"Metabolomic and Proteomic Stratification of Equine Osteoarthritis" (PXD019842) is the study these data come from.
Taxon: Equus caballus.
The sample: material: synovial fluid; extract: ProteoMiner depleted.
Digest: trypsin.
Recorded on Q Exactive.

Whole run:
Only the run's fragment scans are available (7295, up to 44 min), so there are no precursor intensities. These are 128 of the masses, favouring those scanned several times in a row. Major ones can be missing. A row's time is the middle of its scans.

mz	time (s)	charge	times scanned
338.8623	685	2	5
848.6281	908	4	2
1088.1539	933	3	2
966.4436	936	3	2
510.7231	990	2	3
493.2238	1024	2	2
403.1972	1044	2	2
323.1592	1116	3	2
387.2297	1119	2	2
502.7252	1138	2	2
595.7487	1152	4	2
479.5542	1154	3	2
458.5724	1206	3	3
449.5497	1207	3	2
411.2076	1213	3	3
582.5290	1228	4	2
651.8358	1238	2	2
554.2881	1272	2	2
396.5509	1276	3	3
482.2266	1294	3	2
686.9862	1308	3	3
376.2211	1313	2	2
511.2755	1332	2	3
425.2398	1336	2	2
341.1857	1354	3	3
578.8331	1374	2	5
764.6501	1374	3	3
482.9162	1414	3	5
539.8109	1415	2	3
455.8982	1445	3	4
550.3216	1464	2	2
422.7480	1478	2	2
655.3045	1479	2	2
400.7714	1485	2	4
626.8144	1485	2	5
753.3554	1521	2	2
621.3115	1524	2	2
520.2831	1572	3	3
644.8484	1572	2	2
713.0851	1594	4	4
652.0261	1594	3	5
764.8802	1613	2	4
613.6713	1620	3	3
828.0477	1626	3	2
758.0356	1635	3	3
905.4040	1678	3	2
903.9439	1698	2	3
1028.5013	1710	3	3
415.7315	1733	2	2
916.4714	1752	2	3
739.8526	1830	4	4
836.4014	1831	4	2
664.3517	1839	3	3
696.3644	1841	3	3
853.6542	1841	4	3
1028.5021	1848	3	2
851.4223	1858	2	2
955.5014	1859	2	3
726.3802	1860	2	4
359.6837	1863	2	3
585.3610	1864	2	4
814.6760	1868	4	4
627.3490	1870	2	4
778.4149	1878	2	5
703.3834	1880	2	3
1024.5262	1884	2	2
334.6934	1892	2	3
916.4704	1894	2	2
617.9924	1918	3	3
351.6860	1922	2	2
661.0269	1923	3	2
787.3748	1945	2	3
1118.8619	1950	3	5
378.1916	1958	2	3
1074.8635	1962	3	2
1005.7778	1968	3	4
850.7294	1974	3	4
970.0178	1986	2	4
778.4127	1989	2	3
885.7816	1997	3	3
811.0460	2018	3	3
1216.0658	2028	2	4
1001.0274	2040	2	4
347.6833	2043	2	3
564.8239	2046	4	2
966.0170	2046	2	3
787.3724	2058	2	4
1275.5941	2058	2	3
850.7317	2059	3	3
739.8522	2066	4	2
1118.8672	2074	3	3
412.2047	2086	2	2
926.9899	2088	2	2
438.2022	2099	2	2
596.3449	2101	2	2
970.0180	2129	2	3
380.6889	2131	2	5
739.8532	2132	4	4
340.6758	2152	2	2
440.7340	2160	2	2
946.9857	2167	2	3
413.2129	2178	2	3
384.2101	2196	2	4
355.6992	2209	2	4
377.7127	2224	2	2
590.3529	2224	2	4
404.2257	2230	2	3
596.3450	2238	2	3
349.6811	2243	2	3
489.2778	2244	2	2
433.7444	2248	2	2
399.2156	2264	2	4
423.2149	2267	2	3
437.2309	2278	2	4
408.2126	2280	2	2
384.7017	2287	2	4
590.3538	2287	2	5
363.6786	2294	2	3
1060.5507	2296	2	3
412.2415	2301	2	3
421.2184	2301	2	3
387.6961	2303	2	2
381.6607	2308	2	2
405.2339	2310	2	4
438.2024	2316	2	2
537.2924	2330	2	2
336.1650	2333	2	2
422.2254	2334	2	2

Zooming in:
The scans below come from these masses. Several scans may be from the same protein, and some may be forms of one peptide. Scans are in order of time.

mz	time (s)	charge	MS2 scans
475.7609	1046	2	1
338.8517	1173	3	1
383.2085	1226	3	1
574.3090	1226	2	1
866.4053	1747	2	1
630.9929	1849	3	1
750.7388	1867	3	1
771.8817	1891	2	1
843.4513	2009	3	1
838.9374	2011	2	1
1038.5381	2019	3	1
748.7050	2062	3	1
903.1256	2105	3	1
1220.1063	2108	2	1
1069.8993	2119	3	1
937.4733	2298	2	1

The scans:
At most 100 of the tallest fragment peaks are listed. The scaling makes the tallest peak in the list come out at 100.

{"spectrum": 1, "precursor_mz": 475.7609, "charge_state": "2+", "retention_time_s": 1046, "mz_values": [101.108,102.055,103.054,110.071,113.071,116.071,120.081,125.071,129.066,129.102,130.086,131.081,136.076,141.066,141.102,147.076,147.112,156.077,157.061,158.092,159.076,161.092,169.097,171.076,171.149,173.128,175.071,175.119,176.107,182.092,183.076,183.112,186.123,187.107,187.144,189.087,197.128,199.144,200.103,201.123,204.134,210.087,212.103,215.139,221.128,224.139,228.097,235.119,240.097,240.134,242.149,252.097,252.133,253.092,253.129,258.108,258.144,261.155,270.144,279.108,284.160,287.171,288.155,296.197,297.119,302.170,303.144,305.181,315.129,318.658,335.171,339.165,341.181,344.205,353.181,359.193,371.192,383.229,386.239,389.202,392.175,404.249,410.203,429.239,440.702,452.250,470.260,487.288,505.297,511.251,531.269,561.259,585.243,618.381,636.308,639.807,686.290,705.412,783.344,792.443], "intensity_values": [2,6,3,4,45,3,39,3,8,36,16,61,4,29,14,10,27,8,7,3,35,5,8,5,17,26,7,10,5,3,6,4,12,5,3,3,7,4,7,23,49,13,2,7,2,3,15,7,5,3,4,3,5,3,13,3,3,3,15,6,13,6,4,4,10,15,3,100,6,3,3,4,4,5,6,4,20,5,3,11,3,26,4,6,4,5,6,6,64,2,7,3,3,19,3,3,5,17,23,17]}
Peak identities: 147.112 (y1 +K), 204.134 (y2 +G), 305.181 (y3 +T), 404.249 (y4 +V), 505.297 (y5 +T), 618.381 (y6 +I), 705.412 (y7 +S), 792.443 (y8 +S), 159.076 (b2 +GT), 129.102 (y1-H2O), 130.086 (y1-NH3), 186.123 (y2-H2O), 187.107 (y2-NH3), 287.171 (y3-H2O), 288.155 (y3-NH3), 386.239 (y4-H2O), 487.288 (y5-H2O), 344.205 (y7-H2O 2+), 141.066 (b2-H2O), 228.097 (b3-H2O), 315.129 (b4-H2O), 131.081 (a2), 147.076 (int SS-CO), 157.061 (int SS-H2O), 161.092 (int TS-CO), 171.076 (int TS-H2O), 173.128 (int SI-CO), 175.071 (int SS), 183.112 (int SI-H2O), 187.144 (int IT-CO), 189.087 (int TS), 197.128 (int IT-H2O), 201.123 (int SI), 215.139 (int IT), 240.134 (int VTG-H2O), 258.144 (int VTG), 284.160 (int SIT-H2O), 302.170 (int SIT), 359.193 (int TVTG), 389.202 (int TSSI), 101.108 (imm K)
Matches:
#1 GTSSITVTGK, very high
Source protein: Plasminogen (PLG, A0A9L0SQ87)

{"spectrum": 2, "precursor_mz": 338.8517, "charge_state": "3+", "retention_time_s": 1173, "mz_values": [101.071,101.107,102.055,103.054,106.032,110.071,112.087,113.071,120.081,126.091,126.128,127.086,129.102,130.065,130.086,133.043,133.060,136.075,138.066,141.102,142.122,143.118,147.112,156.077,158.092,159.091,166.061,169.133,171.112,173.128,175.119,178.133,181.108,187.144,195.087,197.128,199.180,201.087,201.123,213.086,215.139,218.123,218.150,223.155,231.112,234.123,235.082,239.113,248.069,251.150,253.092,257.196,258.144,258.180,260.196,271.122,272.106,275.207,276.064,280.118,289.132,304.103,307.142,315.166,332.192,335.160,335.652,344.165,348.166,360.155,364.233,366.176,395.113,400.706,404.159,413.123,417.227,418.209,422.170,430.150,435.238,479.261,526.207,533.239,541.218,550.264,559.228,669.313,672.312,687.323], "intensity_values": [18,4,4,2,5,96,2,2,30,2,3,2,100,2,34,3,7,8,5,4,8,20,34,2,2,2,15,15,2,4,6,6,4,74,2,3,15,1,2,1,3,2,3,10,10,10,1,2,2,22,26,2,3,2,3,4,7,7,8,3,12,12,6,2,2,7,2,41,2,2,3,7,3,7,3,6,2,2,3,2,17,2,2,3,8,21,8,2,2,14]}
Peak identities: 147.112 (y1 +K), 275.207 (y2 +K), 435.238 (y3 +C[+57.0215]), 218.123 (y3 2+), 550.264 (y4 +D), 687.323 (y5 +H), 344.165 (y5 2+), 400.706 (y6 2+ +L), 215.139 (b2 +TL), 129.102 (y1-H2O), 130.086 (y1-NH3), 257.196 (y2-H2O), 258.180 (y2-NH3), 417.227 (y3-H2O), 418.209 (y3-NH3), 533.239 (y4-NH3), 669.313 (y5-H2O), 335.160 (y5-H2O 2+), 335.652 (y5-NH3 2+), 197.128 (b2-H2O), 187.144 (a2), 223.155 (int LH-CO), 248.069 (int DC[+57.0215]-CO), 251.150 (int LH), 253.092 (int HD), 276.064 (int DC[+57.0215]), 289.132 (int C[+57.0215]K), 364.233 (int LLH), 366.176 (int LHD), 404.159 (int DC[+57.0215]K), 413.123 (int HDC[+57.0215]), 479.261 (int LLHD), 526.207 (int LHDC[+57.0215]), 541.218 (int HDC[+57.0215]K), 101.107 (imm K), 110.071 (imm H), 133.043 (imm C(cam))
Matches:
#1 TLLHDC[+57.0215]KK, very high
Source protein: Cytosolic non-specific dipeptidase (CNDP2, F7B5P1)

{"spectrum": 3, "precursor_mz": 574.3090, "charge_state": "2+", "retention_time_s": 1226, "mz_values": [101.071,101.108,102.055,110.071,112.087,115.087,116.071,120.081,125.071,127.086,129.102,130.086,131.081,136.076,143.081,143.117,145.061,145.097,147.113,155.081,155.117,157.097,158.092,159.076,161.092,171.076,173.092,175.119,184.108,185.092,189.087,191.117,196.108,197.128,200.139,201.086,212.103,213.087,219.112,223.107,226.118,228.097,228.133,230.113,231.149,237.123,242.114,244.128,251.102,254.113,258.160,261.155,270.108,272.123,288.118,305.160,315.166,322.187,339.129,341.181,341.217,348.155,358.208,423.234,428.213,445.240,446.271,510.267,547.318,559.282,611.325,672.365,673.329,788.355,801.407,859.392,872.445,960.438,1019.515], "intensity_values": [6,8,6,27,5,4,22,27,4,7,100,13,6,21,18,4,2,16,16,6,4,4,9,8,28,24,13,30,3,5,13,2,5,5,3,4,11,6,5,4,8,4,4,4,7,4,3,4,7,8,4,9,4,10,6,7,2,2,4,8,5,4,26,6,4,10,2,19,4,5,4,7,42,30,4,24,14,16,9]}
Peak identities: 147.113 (y1 +K), 261.155 (y2 +N), 358.208 (y3 +P), 445.240 (y4 +S), 559.282 (y5 +N), 672.365 (y6 +L), 801.407 (y7 +E), 872.445 (y8 +A), 1019.515 (y9 +F), 129.102 (y1-H2O), 130.086 (y1-NH3), 244.128 (y2-NH3), 341.181 (y3-NH3), 428.213 (y4-NH3), 258.160 (b2-H2O), 101.108 (a1), 315.166 (int LNS), 348.155 (int FAE), 102.055 (imm E), 120.081 (imm F)
Matches:
#1 KFAELNSPNK, very high
Source protein: Cytosolic non-specific dipeptidase (CNDP2, F7B5P1)

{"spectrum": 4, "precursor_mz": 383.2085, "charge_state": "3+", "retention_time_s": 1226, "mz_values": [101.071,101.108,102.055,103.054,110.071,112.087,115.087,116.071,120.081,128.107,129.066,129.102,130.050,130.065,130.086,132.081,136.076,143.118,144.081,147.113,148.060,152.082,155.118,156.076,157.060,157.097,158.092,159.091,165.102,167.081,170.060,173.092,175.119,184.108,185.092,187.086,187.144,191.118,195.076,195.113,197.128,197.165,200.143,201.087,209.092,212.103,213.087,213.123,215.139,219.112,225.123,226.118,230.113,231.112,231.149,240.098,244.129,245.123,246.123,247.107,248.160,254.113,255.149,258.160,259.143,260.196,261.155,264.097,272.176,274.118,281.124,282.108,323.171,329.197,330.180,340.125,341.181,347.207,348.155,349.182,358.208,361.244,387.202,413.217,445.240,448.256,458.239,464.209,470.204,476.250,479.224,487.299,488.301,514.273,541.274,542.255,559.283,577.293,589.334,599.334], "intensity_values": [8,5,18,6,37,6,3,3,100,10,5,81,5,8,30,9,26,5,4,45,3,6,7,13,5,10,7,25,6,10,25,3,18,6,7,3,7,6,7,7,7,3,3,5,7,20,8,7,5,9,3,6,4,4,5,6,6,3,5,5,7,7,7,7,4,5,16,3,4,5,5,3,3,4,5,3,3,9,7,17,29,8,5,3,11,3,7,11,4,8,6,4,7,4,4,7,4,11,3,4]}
Same neutral mass as scan 3, at another charge and at about the same time. Shared peaks include that scan's y1, y2, y3, y4 and y5.
Peak identities: 147.113 (y1 +K), 261.155 (y2 +N), 358.208 (y3 +P), 445.240 (y4 +S), 559.283 (y5 +N), 347.207 (b3 +KFA), 476.250 (b4 +E), 589.334 (b5 +L), 129.102 (y1-H2O), 130.086 (y1-NH3), 244.129 (y2-NH3), 341.181 (y3-NH3), 541.274 (y5-H2O), 542.255 (y5-NH3), 258.160 (b2-H2O), 259.143 (b2-NH3), 329.197 (b3-H2O), 330.180 (b3-NH3), 165.102 (b3-H2O 2+), 458.239 (b4-H2O), 230.113 (b4-NH3 2+), 101.108 (a1), 448.256 (a4), 348.155 (int FAE), 102.055 (imm E), 120.081 (imm F)
Matches:
#1 KFAELNSPNK, very high
Source protein: Cytosolic non-specific dipeptidase (CNDP2, F7B5P1)

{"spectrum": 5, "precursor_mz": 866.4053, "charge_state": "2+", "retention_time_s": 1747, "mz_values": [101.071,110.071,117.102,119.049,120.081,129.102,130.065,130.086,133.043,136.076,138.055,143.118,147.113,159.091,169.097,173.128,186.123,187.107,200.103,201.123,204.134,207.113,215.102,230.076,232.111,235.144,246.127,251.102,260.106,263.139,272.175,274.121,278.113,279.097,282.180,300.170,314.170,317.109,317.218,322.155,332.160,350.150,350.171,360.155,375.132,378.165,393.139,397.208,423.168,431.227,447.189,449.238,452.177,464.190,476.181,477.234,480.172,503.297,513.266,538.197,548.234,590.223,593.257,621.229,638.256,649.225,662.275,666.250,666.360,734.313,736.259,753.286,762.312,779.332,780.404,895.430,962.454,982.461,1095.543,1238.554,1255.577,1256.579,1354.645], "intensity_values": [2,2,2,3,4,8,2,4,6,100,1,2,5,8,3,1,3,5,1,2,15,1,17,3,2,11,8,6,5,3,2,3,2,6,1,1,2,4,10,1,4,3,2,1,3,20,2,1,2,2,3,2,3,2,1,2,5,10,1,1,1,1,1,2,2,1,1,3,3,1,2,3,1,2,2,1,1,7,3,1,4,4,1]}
Peak identities: 147.113 (y1 +K), 204.134 (y2 +G), 317.218 (y3 +L), 503.297 (y4 +W), 666.360 (y5 +Y), 780.404 (y6 +N), 895.430 (y7 +D), 982.461 (y8 +S), 1095.543 (y9 +I), 1255.577 (y10 +C[+57.0215]), 1354.645 (y11 +V), 215.102 (b2 +VD), 378.165 (b3 +Y), 477.234 (b4 +V), 129.102 (y1-H2O), 130.086 (y1-NH3), 186.123 (y2-H2O), 1238.554 (y10-NH3), 360.155 (b3-H2O), 187.107 (a2), 350.171 (a3), 449.238 (a4), 173.128 (int IS-CO), 201.123 (int IS), 230.076 (int DN), 232.111 (int VC[+57.0215]-CO), 235.144 (int YV-CO), 246.127 (int C[+57.0215]I-CO), 251.102 (int DY-CO), 260.106 (int VC[+57.0215]), 263.139 (int YV), 272.175 (int WL-CO), 274.121 (int C[+57.0215]I), 278.113 (int NY), 279.097 (int DY), 300.170 (int WL), 317.109 (int SDN), 322.155 (int YW-CO), 350.150 (int YW), 393.139 (int DNY), 423.168 (int YVC[+57.0215]), 464.190 (int NYW), 476.181 (int C[+57.0215]ISD), 480.172 (int SDNY), 538.197 (int DYVC[+57.0215]), 133.043 (imm C(cam)), 136.076 (imm Y), 159.091 (imm W), 1256.579 (y10 M+1)
Matches:
#1 VDYVC[+57.0215]ISDNYWLGK, very high
Source protein: Cytosolic non-specific dipeptidase (CNDP2, F7B5P1)

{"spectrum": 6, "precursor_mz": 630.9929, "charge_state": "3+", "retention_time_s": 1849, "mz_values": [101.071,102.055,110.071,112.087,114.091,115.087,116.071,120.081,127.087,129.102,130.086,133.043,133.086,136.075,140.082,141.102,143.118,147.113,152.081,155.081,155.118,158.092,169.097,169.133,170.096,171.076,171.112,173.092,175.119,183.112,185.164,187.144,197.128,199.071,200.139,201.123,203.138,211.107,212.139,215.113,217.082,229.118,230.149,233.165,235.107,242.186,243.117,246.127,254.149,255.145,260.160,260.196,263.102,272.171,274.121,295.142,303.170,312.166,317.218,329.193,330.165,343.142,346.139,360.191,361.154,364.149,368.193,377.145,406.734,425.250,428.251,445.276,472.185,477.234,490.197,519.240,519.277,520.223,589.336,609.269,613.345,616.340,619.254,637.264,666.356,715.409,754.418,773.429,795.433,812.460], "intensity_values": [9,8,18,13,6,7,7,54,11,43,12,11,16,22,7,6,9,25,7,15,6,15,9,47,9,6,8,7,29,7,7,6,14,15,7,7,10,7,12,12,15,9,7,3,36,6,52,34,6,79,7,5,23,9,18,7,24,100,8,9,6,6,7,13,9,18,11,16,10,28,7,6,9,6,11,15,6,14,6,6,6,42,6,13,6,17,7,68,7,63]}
Peak identities: 147.113 (y1 +K), 260.196 (y2 +L), 317.218 (y3 +G), 445.276 (y4 +Q), 616.340 (y6 +GN), 715.409 (y7 +V), 812.460 (y8 +P), 406.734 (y8 2+), 274.121 (b2 +C[+57.0215]L), 361.154 (b3 +S), 490.197 (b4 +E), 637.264 (b5 +F), 129.102 (y1-H2O), 130.086 (y1-NH3), 242.186 (y2-H2O), 428.251 (y4-NH3), 795.433 (y8-NH3), 343.142 (b3-H2O), 472.185 (b4-H2O), 619.254 (b5-H2O), 133.043 (a1), 246.127 (a2), 609.269 (a5), 254.149 (int PVG), 330.165 (int LSE), 346.139 (int SEF-H2O), 364.149 (int SEF), 368.193 (int PVGN), 477.234 (int LSEF), 101.071 (imm Q), 102.055 (imm E), 120.081 (imm F)
Matches:
#1 C[+57.0215]LSEFLDTLPVGNQGLK, very high
Source protein: Hexokinase-3 (HK3, F6Z3G9)

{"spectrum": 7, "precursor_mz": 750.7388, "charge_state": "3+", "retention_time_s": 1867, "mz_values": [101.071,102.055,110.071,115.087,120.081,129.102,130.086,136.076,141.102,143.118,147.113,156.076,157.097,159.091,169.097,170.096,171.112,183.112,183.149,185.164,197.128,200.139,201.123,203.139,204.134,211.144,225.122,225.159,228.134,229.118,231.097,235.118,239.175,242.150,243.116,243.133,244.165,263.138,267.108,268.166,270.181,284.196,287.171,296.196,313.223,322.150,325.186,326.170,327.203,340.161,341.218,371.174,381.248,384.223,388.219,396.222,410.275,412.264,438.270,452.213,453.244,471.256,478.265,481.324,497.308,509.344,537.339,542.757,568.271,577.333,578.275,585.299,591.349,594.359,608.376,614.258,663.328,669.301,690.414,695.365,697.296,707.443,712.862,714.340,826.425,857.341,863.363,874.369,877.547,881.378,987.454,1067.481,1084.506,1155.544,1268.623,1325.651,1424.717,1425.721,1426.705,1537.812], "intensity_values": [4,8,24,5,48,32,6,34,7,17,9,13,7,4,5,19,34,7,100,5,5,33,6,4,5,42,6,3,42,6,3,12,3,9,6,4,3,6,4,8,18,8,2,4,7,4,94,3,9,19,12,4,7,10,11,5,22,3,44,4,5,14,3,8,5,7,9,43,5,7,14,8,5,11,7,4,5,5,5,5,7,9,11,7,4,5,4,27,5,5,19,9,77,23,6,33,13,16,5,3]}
Peak identities: 147.113 (y1 +K), 204.134 (y2 +G), 388.219 (y4 +PS), 171.112 (b1 +[+57.0215]-L), 228.134 (b2 +G), 341.218 (b3 +L), 438.270 (b4 +P), 877.547 (b8), 129.102 (y1-H2O), 130.086 (y1-NH3), 143.118 (a1), 200.139 (a2), 313.223 (a3), 410.275 (a4), 102.055 (imm E)
Matches:
#1 [+57.0215]-LGLPINIVGLAPLC[+57.0215]ENMPSGK, very low
Source protein: Cytosol aminopeptidase (LAP3, A0A3Q2HRL1), if the peptide is right

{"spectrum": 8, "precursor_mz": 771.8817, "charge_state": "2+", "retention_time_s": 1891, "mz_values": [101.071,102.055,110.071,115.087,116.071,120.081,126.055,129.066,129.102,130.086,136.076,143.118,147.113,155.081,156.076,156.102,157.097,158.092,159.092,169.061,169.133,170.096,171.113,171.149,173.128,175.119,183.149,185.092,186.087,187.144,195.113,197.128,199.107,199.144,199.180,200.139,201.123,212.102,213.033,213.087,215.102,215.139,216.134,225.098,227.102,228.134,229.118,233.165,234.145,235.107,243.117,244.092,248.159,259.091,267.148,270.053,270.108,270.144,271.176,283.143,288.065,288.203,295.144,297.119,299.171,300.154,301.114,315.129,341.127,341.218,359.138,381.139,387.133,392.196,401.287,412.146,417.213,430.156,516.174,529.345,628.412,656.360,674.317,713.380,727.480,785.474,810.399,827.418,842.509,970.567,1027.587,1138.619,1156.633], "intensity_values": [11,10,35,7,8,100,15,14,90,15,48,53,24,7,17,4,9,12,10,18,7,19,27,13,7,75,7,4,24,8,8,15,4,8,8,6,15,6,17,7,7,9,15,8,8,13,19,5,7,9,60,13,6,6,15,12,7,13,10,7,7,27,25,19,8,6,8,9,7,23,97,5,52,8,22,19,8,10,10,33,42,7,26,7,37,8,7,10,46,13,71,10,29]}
Peak identities: 175.119 (y1 +R), 288.203 (y2 +L), 401.287 (y3 +L), 529.345 (y4 +Q), 628.412 (y5 +V), 727.480 (y6 +V), 842.509 (y7 +D), 970.567 (y8 +Q), 1027.587 (y9 +G), 1156.633 (y10 +E), 288.065 (b3 +C[+39.9949]SG), 387.133 (b4 +V), 516.174 (b5 +E), 158.092 (y1-NH3), 271.176 (y2-NH3), 1138.619 (y10-H2O), 213.033 (b2-H2O), 270.053 (b3-H2O), 359.138 (a4), 297.119 (int EGQ-H2O), 301.114 (int GQD), 315.129 (int EGQ), 341.218 (int VQL), 430.156 (int EGQD), 101.071 (imm Q), 102.055 (imm E)
Matches:
#1 C[+39.9949]SGVEGQDVVQLLR, moderate
Source protein: Hexokinase-3 (HK3, F6Z3G9), if the peptide is right

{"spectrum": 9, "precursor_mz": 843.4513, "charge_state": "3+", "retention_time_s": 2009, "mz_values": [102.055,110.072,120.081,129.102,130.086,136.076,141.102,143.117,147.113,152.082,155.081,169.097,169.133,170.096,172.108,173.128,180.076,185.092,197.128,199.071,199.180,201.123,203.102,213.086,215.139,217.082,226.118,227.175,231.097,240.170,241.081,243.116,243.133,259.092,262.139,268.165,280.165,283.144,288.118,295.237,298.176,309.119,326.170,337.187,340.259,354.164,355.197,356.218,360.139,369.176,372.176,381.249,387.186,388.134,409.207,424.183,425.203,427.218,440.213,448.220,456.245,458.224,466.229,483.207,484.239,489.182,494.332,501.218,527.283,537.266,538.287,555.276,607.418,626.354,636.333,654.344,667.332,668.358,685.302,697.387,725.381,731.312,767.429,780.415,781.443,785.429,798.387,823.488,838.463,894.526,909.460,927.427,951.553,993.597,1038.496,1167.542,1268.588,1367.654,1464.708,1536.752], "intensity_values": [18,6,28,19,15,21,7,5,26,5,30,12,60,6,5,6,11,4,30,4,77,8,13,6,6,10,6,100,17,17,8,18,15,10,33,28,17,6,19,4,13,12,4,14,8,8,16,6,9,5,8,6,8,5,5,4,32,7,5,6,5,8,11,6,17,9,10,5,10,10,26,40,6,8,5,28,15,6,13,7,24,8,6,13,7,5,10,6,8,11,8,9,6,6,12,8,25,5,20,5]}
Peak identities: 147.113 (y1 +K), 262.139 (y2 +D), 425.203 (y3 +Y), 538.287 (y4 +L), 667.332 (y5 +E), 780.415 (y6 +L), 909.460 (y7 +E), 1038.496 (y8 +E), 1167.542 (y9 +E), 1268.588 (y10 +T), 1367.654 (y11 +V), 1464.708 (y12 +P), 227.175 (b2 +IL), 340.259 (b3 +I), 494.332 (b5 +PG), 607.418 (b6 +I), 823.488 (b8 +SE), 894.526 (b9 +A), 993.597 (b10 +V), 129.102 (y1-H2O), 130.086 (y1-NH3), 199.180 (a2), 268.165 (int IPG), 280.165 (int PVT-H2O), 288.118 (int SEA), 298.176 (int PVT), 354.164 (int EEL-H2O), 355.197 (int PGIS), 356.218 (int LEL), 360.139 (int TEE), 372.176 (int EEL), 381.249 (int LIPG), 387.186 (int GISE), 388.134 (int EEE), 427.218 (int PVTE), 484.239 (int PGISE), 489.182 (int TEEE), 501.218 (int EEEL), 555.276 (int PGISEA), 685.302 (int PVTEEE), 102.055 (imm E), 136.076 (imm Y)
Matches:
#1 ILIPGISEAVAPVTEEELELYDK, very high
Source protein: Cytosolic non-specific dipeptidase (CNDP2, F7B5P1)

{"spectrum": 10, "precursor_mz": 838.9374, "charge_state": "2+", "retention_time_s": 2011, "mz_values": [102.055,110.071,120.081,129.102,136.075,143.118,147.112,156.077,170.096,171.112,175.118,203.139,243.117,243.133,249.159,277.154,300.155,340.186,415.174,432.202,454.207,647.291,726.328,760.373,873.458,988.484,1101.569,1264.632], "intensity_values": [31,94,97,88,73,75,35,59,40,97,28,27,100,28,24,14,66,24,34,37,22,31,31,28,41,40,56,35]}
Peak identities: 175.118 (y1 +R), 432.202 (y3 +PC[+57.0215]), 647.291 (y5 +SQ), 760.373 (y6 +L), 873.458 (y7 +L), 988.484 (y8 +D), 1101.569 (y9 +L), 1264.632 (y10 +Y), 171.112 (b2 +GL), 300.155 (b3 +E), 415.174 (y3-NH3), 143.118 (a2), 243.133 (int LE), 249.159 (int LY-CO), 277.154 (int LY), 102.055 (imm E), 136.075 (imm Y)
Matches:
#1 GLELYLDLLSQPC[+57.0215]R, very high
Source protein: glutathione transferase (A0A5F5PNV1)

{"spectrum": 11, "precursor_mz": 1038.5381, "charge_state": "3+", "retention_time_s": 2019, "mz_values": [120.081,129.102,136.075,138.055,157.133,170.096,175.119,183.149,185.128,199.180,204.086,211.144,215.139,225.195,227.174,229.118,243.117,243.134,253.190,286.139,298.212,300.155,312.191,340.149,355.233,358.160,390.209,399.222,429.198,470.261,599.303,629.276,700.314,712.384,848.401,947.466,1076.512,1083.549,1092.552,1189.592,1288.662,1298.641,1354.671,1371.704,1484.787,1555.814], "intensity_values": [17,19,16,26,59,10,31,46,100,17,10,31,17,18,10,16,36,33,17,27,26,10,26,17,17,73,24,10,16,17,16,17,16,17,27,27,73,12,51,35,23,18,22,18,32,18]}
Peak identities: 175.119 (y1 +R), 390.209 (y3 +SQ), 848.401 (y7), 947.466 (y8 +V), 1076.512 (y9 +E), 1189.592 (y10 +L), 1288.662 (y11 +V), 185.128 (b2 +AI), 298.212 (b3 +L), 599.303 (b5 +E[+57.0215]D), 712.384 (b6 +L), 157.133 (a2), 286.139 (int DLG), 300.155 (int DAL), 312.191 (int PLT), 399.222 (int DLGL), 629.276 (int PLTSDD)
Matches:
#1 AILE[+57.0215]DLGLPLTSDDALMVLEVC[+57.0215]QAVSQR, very low
#2 AILED[+57.0215]LGLPLTSDDALMVLEVC[+57.0215]QAVSQR, very low
#3 [+57.0215]-AILEDLGLPLTSDDALMVLEVC[+57.0215]QAVSQR, very low
Source protein: Hexokinase-3 (HK3, F6Z3G9), if the peptide is right

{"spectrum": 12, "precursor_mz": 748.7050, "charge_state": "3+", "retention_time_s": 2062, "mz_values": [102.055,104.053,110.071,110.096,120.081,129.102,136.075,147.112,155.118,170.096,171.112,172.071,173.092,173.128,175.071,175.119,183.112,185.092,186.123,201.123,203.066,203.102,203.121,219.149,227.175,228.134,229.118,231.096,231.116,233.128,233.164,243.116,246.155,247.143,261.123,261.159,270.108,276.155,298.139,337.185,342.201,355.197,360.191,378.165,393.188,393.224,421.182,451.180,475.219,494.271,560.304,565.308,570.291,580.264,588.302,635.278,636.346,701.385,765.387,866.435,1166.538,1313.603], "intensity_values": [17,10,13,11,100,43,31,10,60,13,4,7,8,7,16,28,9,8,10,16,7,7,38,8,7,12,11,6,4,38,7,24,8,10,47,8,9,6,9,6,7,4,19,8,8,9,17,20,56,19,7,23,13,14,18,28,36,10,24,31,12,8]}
Peak identities: 175.119 (y1 +R), 246.155 (y2 +A), 393.224 (y3 +F), 494.271 (y4 +T), 565.308 (y5 +A), 636.346 (y6 +A), 765.387 (y7 +E), 866.435 (y8 +T), 1166.538 (y11 +GNE), 1313.603 (y12 +F), 231.116 (b2 +VM), 203.121 (a2), 342.201 (int DIL), 360.191 (int PYV), 378.165 (int YVD), 475.219 (int PYVD), 588.302 (int PYVDI), 701.385 (int PYVDIL), 102.055 (imm E), 104.053 (imm M), 120.081 (imm F), 136.075 (imm Y)
Matches:
#1 VMPYVDILFGNETEAATFAR, very high
Source protein: Adenosine kinase (A0A9R1SKR4)

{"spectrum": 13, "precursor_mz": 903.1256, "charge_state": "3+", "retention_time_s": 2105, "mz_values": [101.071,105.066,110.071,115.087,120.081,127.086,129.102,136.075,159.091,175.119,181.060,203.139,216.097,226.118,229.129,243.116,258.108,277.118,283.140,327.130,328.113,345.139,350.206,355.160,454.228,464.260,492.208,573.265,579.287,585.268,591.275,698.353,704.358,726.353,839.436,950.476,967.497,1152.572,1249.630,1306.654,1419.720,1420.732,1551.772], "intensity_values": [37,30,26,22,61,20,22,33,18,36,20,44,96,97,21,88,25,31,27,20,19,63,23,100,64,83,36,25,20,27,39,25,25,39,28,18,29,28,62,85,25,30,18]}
Peak identities: 175.119 (y1 +R), 464.260 (y4 +FAA), 579.287 (y5 +D), 726.353 (y6 +F), 839.436 (y7 +L), 967.497 (y8 +Q), 1152.572 (y10 +GQ), 1249.630 (y11 +P), 1306.654 (y12 +G), 216.097 (b2 +SQ), 345.139 (b3 +E), 492.208 (b4 +F), 591.275 (b5 +V), 704.358 (b6 +I), 229.129 (y2-NH3), 950.476 (y8-NH3), 327.130 (b3-H2O), 328.113 (b3-NH3), 573.265 (b5-H2O), 226.118 (int PQ), 258.108 (int QE), 277.118 (int EF), 283.140 (int PGQ), 355.160 (int PQE), 454.228 (int PQEV), 585.268 (int PQEVM), 698.353 (int PQEVML), 101.071 (imm Q), 120.081 (imm F)
Matches:
#1 SQEFVIPQEVMLGPGQQLFDFAAR, very high
Source protein: Hexokinase-3 (HK3, F6Z3G9)

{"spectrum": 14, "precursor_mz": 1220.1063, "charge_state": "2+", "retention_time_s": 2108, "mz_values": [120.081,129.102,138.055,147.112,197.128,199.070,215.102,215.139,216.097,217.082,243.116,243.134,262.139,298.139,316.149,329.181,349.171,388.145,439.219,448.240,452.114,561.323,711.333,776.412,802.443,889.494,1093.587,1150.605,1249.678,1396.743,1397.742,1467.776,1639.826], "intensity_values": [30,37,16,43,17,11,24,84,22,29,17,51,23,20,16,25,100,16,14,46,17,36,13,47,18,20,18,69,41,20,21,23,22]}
Peak identities: 147.112 (y1 +K), 262.139 (y2 +D), 349.171 (y3 +S), 448.240 (y4 +V), 561.323 (y5 +L), 776.412 (y7 +SQ), 889.494 (y8 +L), 1093.587 (y10 +GF), 1150.605 (y11 +G), 1249.678 (y12 +V), 1396.743 (y13 +F), 1467.776 (y14 +A), 1639.826 (y16 +GD), 243.134 (b2 +EI), 129.102 (y1-H2O), 439.219 (b4-H2O), 711.333 (b7-H2O), 215.139 (a2), 199.070 (int DT-H2O), 215.102 (int VD), 216.097 (int TN), 217.082 (int DT), 298.139 (int VDT-H2O), 316.149 (int VDT), 329.181 (int LSQ), 388.145 (int DTNG), 120.081 (imm F), 1397.742 (y13 M+1)
Matches:
#1 EIVDTNGAGDAFVGGFLSQLVSDK, very high
Source protein: Adenosine kinase (A0A9R1SKR4)

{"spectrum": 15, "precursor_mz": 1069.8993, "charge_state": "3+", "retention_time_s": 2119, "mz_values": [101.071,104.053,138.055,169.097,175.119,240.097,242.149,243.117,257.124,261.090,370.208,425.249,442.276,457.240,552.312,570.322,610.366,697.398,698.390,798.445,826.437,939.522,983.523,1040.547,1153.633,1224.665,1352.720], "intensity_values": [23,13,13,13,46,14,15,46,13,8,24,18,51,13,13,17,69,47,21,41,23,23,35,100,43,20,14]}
Peak identities: 175.119 (y1 +R), 442.276 (y4 +PAV), 610.366 (y6 +PA), 697.398 (y7 +S), 798.445 (y8 +T), 983.523 (y10 +GQ), 1040.547 (y11 +G), 1153.633 (y12 +L), 1224.665 (y13 +A), 1352.720 (y14 +Q), 457.240 (b5), 570.322 (b6 +L), 826.437 (b8 +QQ), 939.522 (b9 +I), 425.249 (y4-NH3), 552.312 (b6-H2O), 169.097 (int PA), 242.149 (int QL), 257.124 (int QQ), 261.090 (int ME), 370.208 (int QLQ), 101.071 (imm Q), 104.053 (imm M)
Matches:
#1 VTGAQLQQIQASLLGSMEQALGGQTSPAPAVR, high
Source protein: Hexokinase-3 (HK3, F6Z3G9)

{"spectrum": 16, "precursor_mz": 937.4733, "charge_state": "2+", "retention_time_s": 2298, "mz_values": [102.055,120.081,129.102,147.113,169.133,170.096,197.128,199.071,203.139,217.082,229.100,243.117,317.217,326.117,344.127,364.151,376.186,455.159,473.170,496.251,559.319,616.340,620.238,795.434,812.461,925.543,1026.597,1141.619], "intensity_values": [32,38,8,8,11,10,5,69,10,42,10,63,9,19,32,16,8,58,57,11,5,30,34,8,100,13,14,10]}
Compared with scan 6, this peptide measures about 17.02 Da lighter. The peaks in common include that scan's y1, y3, y6 and y8. Shifted by that mass: that scan's b3 to 344.127, b4 to 473.170, b5 to 620.238.
Peak identities: 147.113 (y1 +K), 317.217 (y3 +GL), 559.319 (y5 +NQ), 616.340 (y6 +G), 812.461 (y8 +PV), 925.543 (y9 +L), 1026.597 (y10 +T), 1141.619 (y11 +D), 344.127 (b3 +C[+39.9949]LS), 473.170 (b4 +E), 620.238 (b5 +F), 129.102 (y1-H2O), 795.434 (y8-NH3), 326.117 (b3-H2O), 455.159 (b4-H2O), 229.100 (a2), 169.133 (int PV-CO), 197.128 (int PV), 199.071 (int SE-H2O), 217.082 (int SE), 364.151 (int SEF), 376.186 (int FLD), 496.251 (int PVGNQ), 102.055 (imm E), 120.081 (imm F)
Matches:
#1 C[+39.9949]LSEFLDTLPVGNQGLK, moderate
Source protein: Hexokinase-3 (HK3, F6Z3G9), if the peptide is right

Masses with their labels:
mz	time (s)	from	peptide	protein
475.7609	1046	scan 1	GTSSITVTGK	PLG
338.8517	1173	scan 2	TLLHDC[+57.0215]KK	CNDP2
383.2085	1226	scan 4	KFAELNSPNK	CNDP2
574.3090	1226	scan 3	KFAELNSPNK	CNDP2
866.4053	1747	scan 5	VDYVC[+57.0215]ISDNYWLGK	CNDP2
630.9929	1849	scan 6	C[+57.0215]LSEFLDTLPVGNQGLK	HK3
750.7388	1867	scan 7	[+57.0215]-LGLPINIVGLAPLC[+57.0215]ENMPSGK (only a guess)	LAP3, if the peptide is right
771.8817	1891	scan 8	C[+39.9949]SGVEGQDVVQLLR (uncertain)	HK3, if the peptide is right
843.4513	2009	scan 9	ILIPGISEAVAPVTEEELELYDK	CNDP2
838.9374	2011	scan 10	GLELYLDLLSQPC[+57.0215]R	glutathione transferase (A0A5F5PNV1)
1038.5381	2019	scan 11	AILE[+57.0215]DLGLPLTSDDALMVLEVC[+57.0215]QAVSQR (only a guess)	HK3, if the peptide is right
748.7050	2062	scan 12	VMPYVDILFGNETEAATFAR	Adenosine kinase (A0A9R1SKR4)
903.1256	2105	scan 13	SQEFVIPQEVMLGPGQQLFDFAAR	HK3
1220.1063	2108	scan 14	EIVDTNGAGDAFVGGFLSQLVSDK	Adenosine kinase (A0A9R1SKR4)
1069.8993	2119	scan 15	VTGAQLQQIQASLLGSMEQALGGQTSPAPAVR	HK3
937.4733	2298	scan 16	C[+39.9949]LSEFLDTLPVGNQGLK (uncertain)	HK3, if the peptide is right

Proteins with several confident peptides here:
- Scans 2, 3, 4, 5 and 9: 4 peptides of Cytosolic non-specific dipeptidase (CNDP2, F7B5P1). These scans cover residues 188-201, 257-279, 295-302 and 364-373 of its 475 residues.
- Scans 6, 13 and 15: 3 peptides of Hexokinase-3 (HK3, F6Z3G9). These scans cover residues 42-73 and 122-162 of its 924 residues. Scans 8, 11 and 16 may belong here too.
- Scans 12 and 14: 2 peptides of Adenosine kinase (A0A9R1SKR4). These scans cover residues 213-232 and 291-314 of its 345 residues.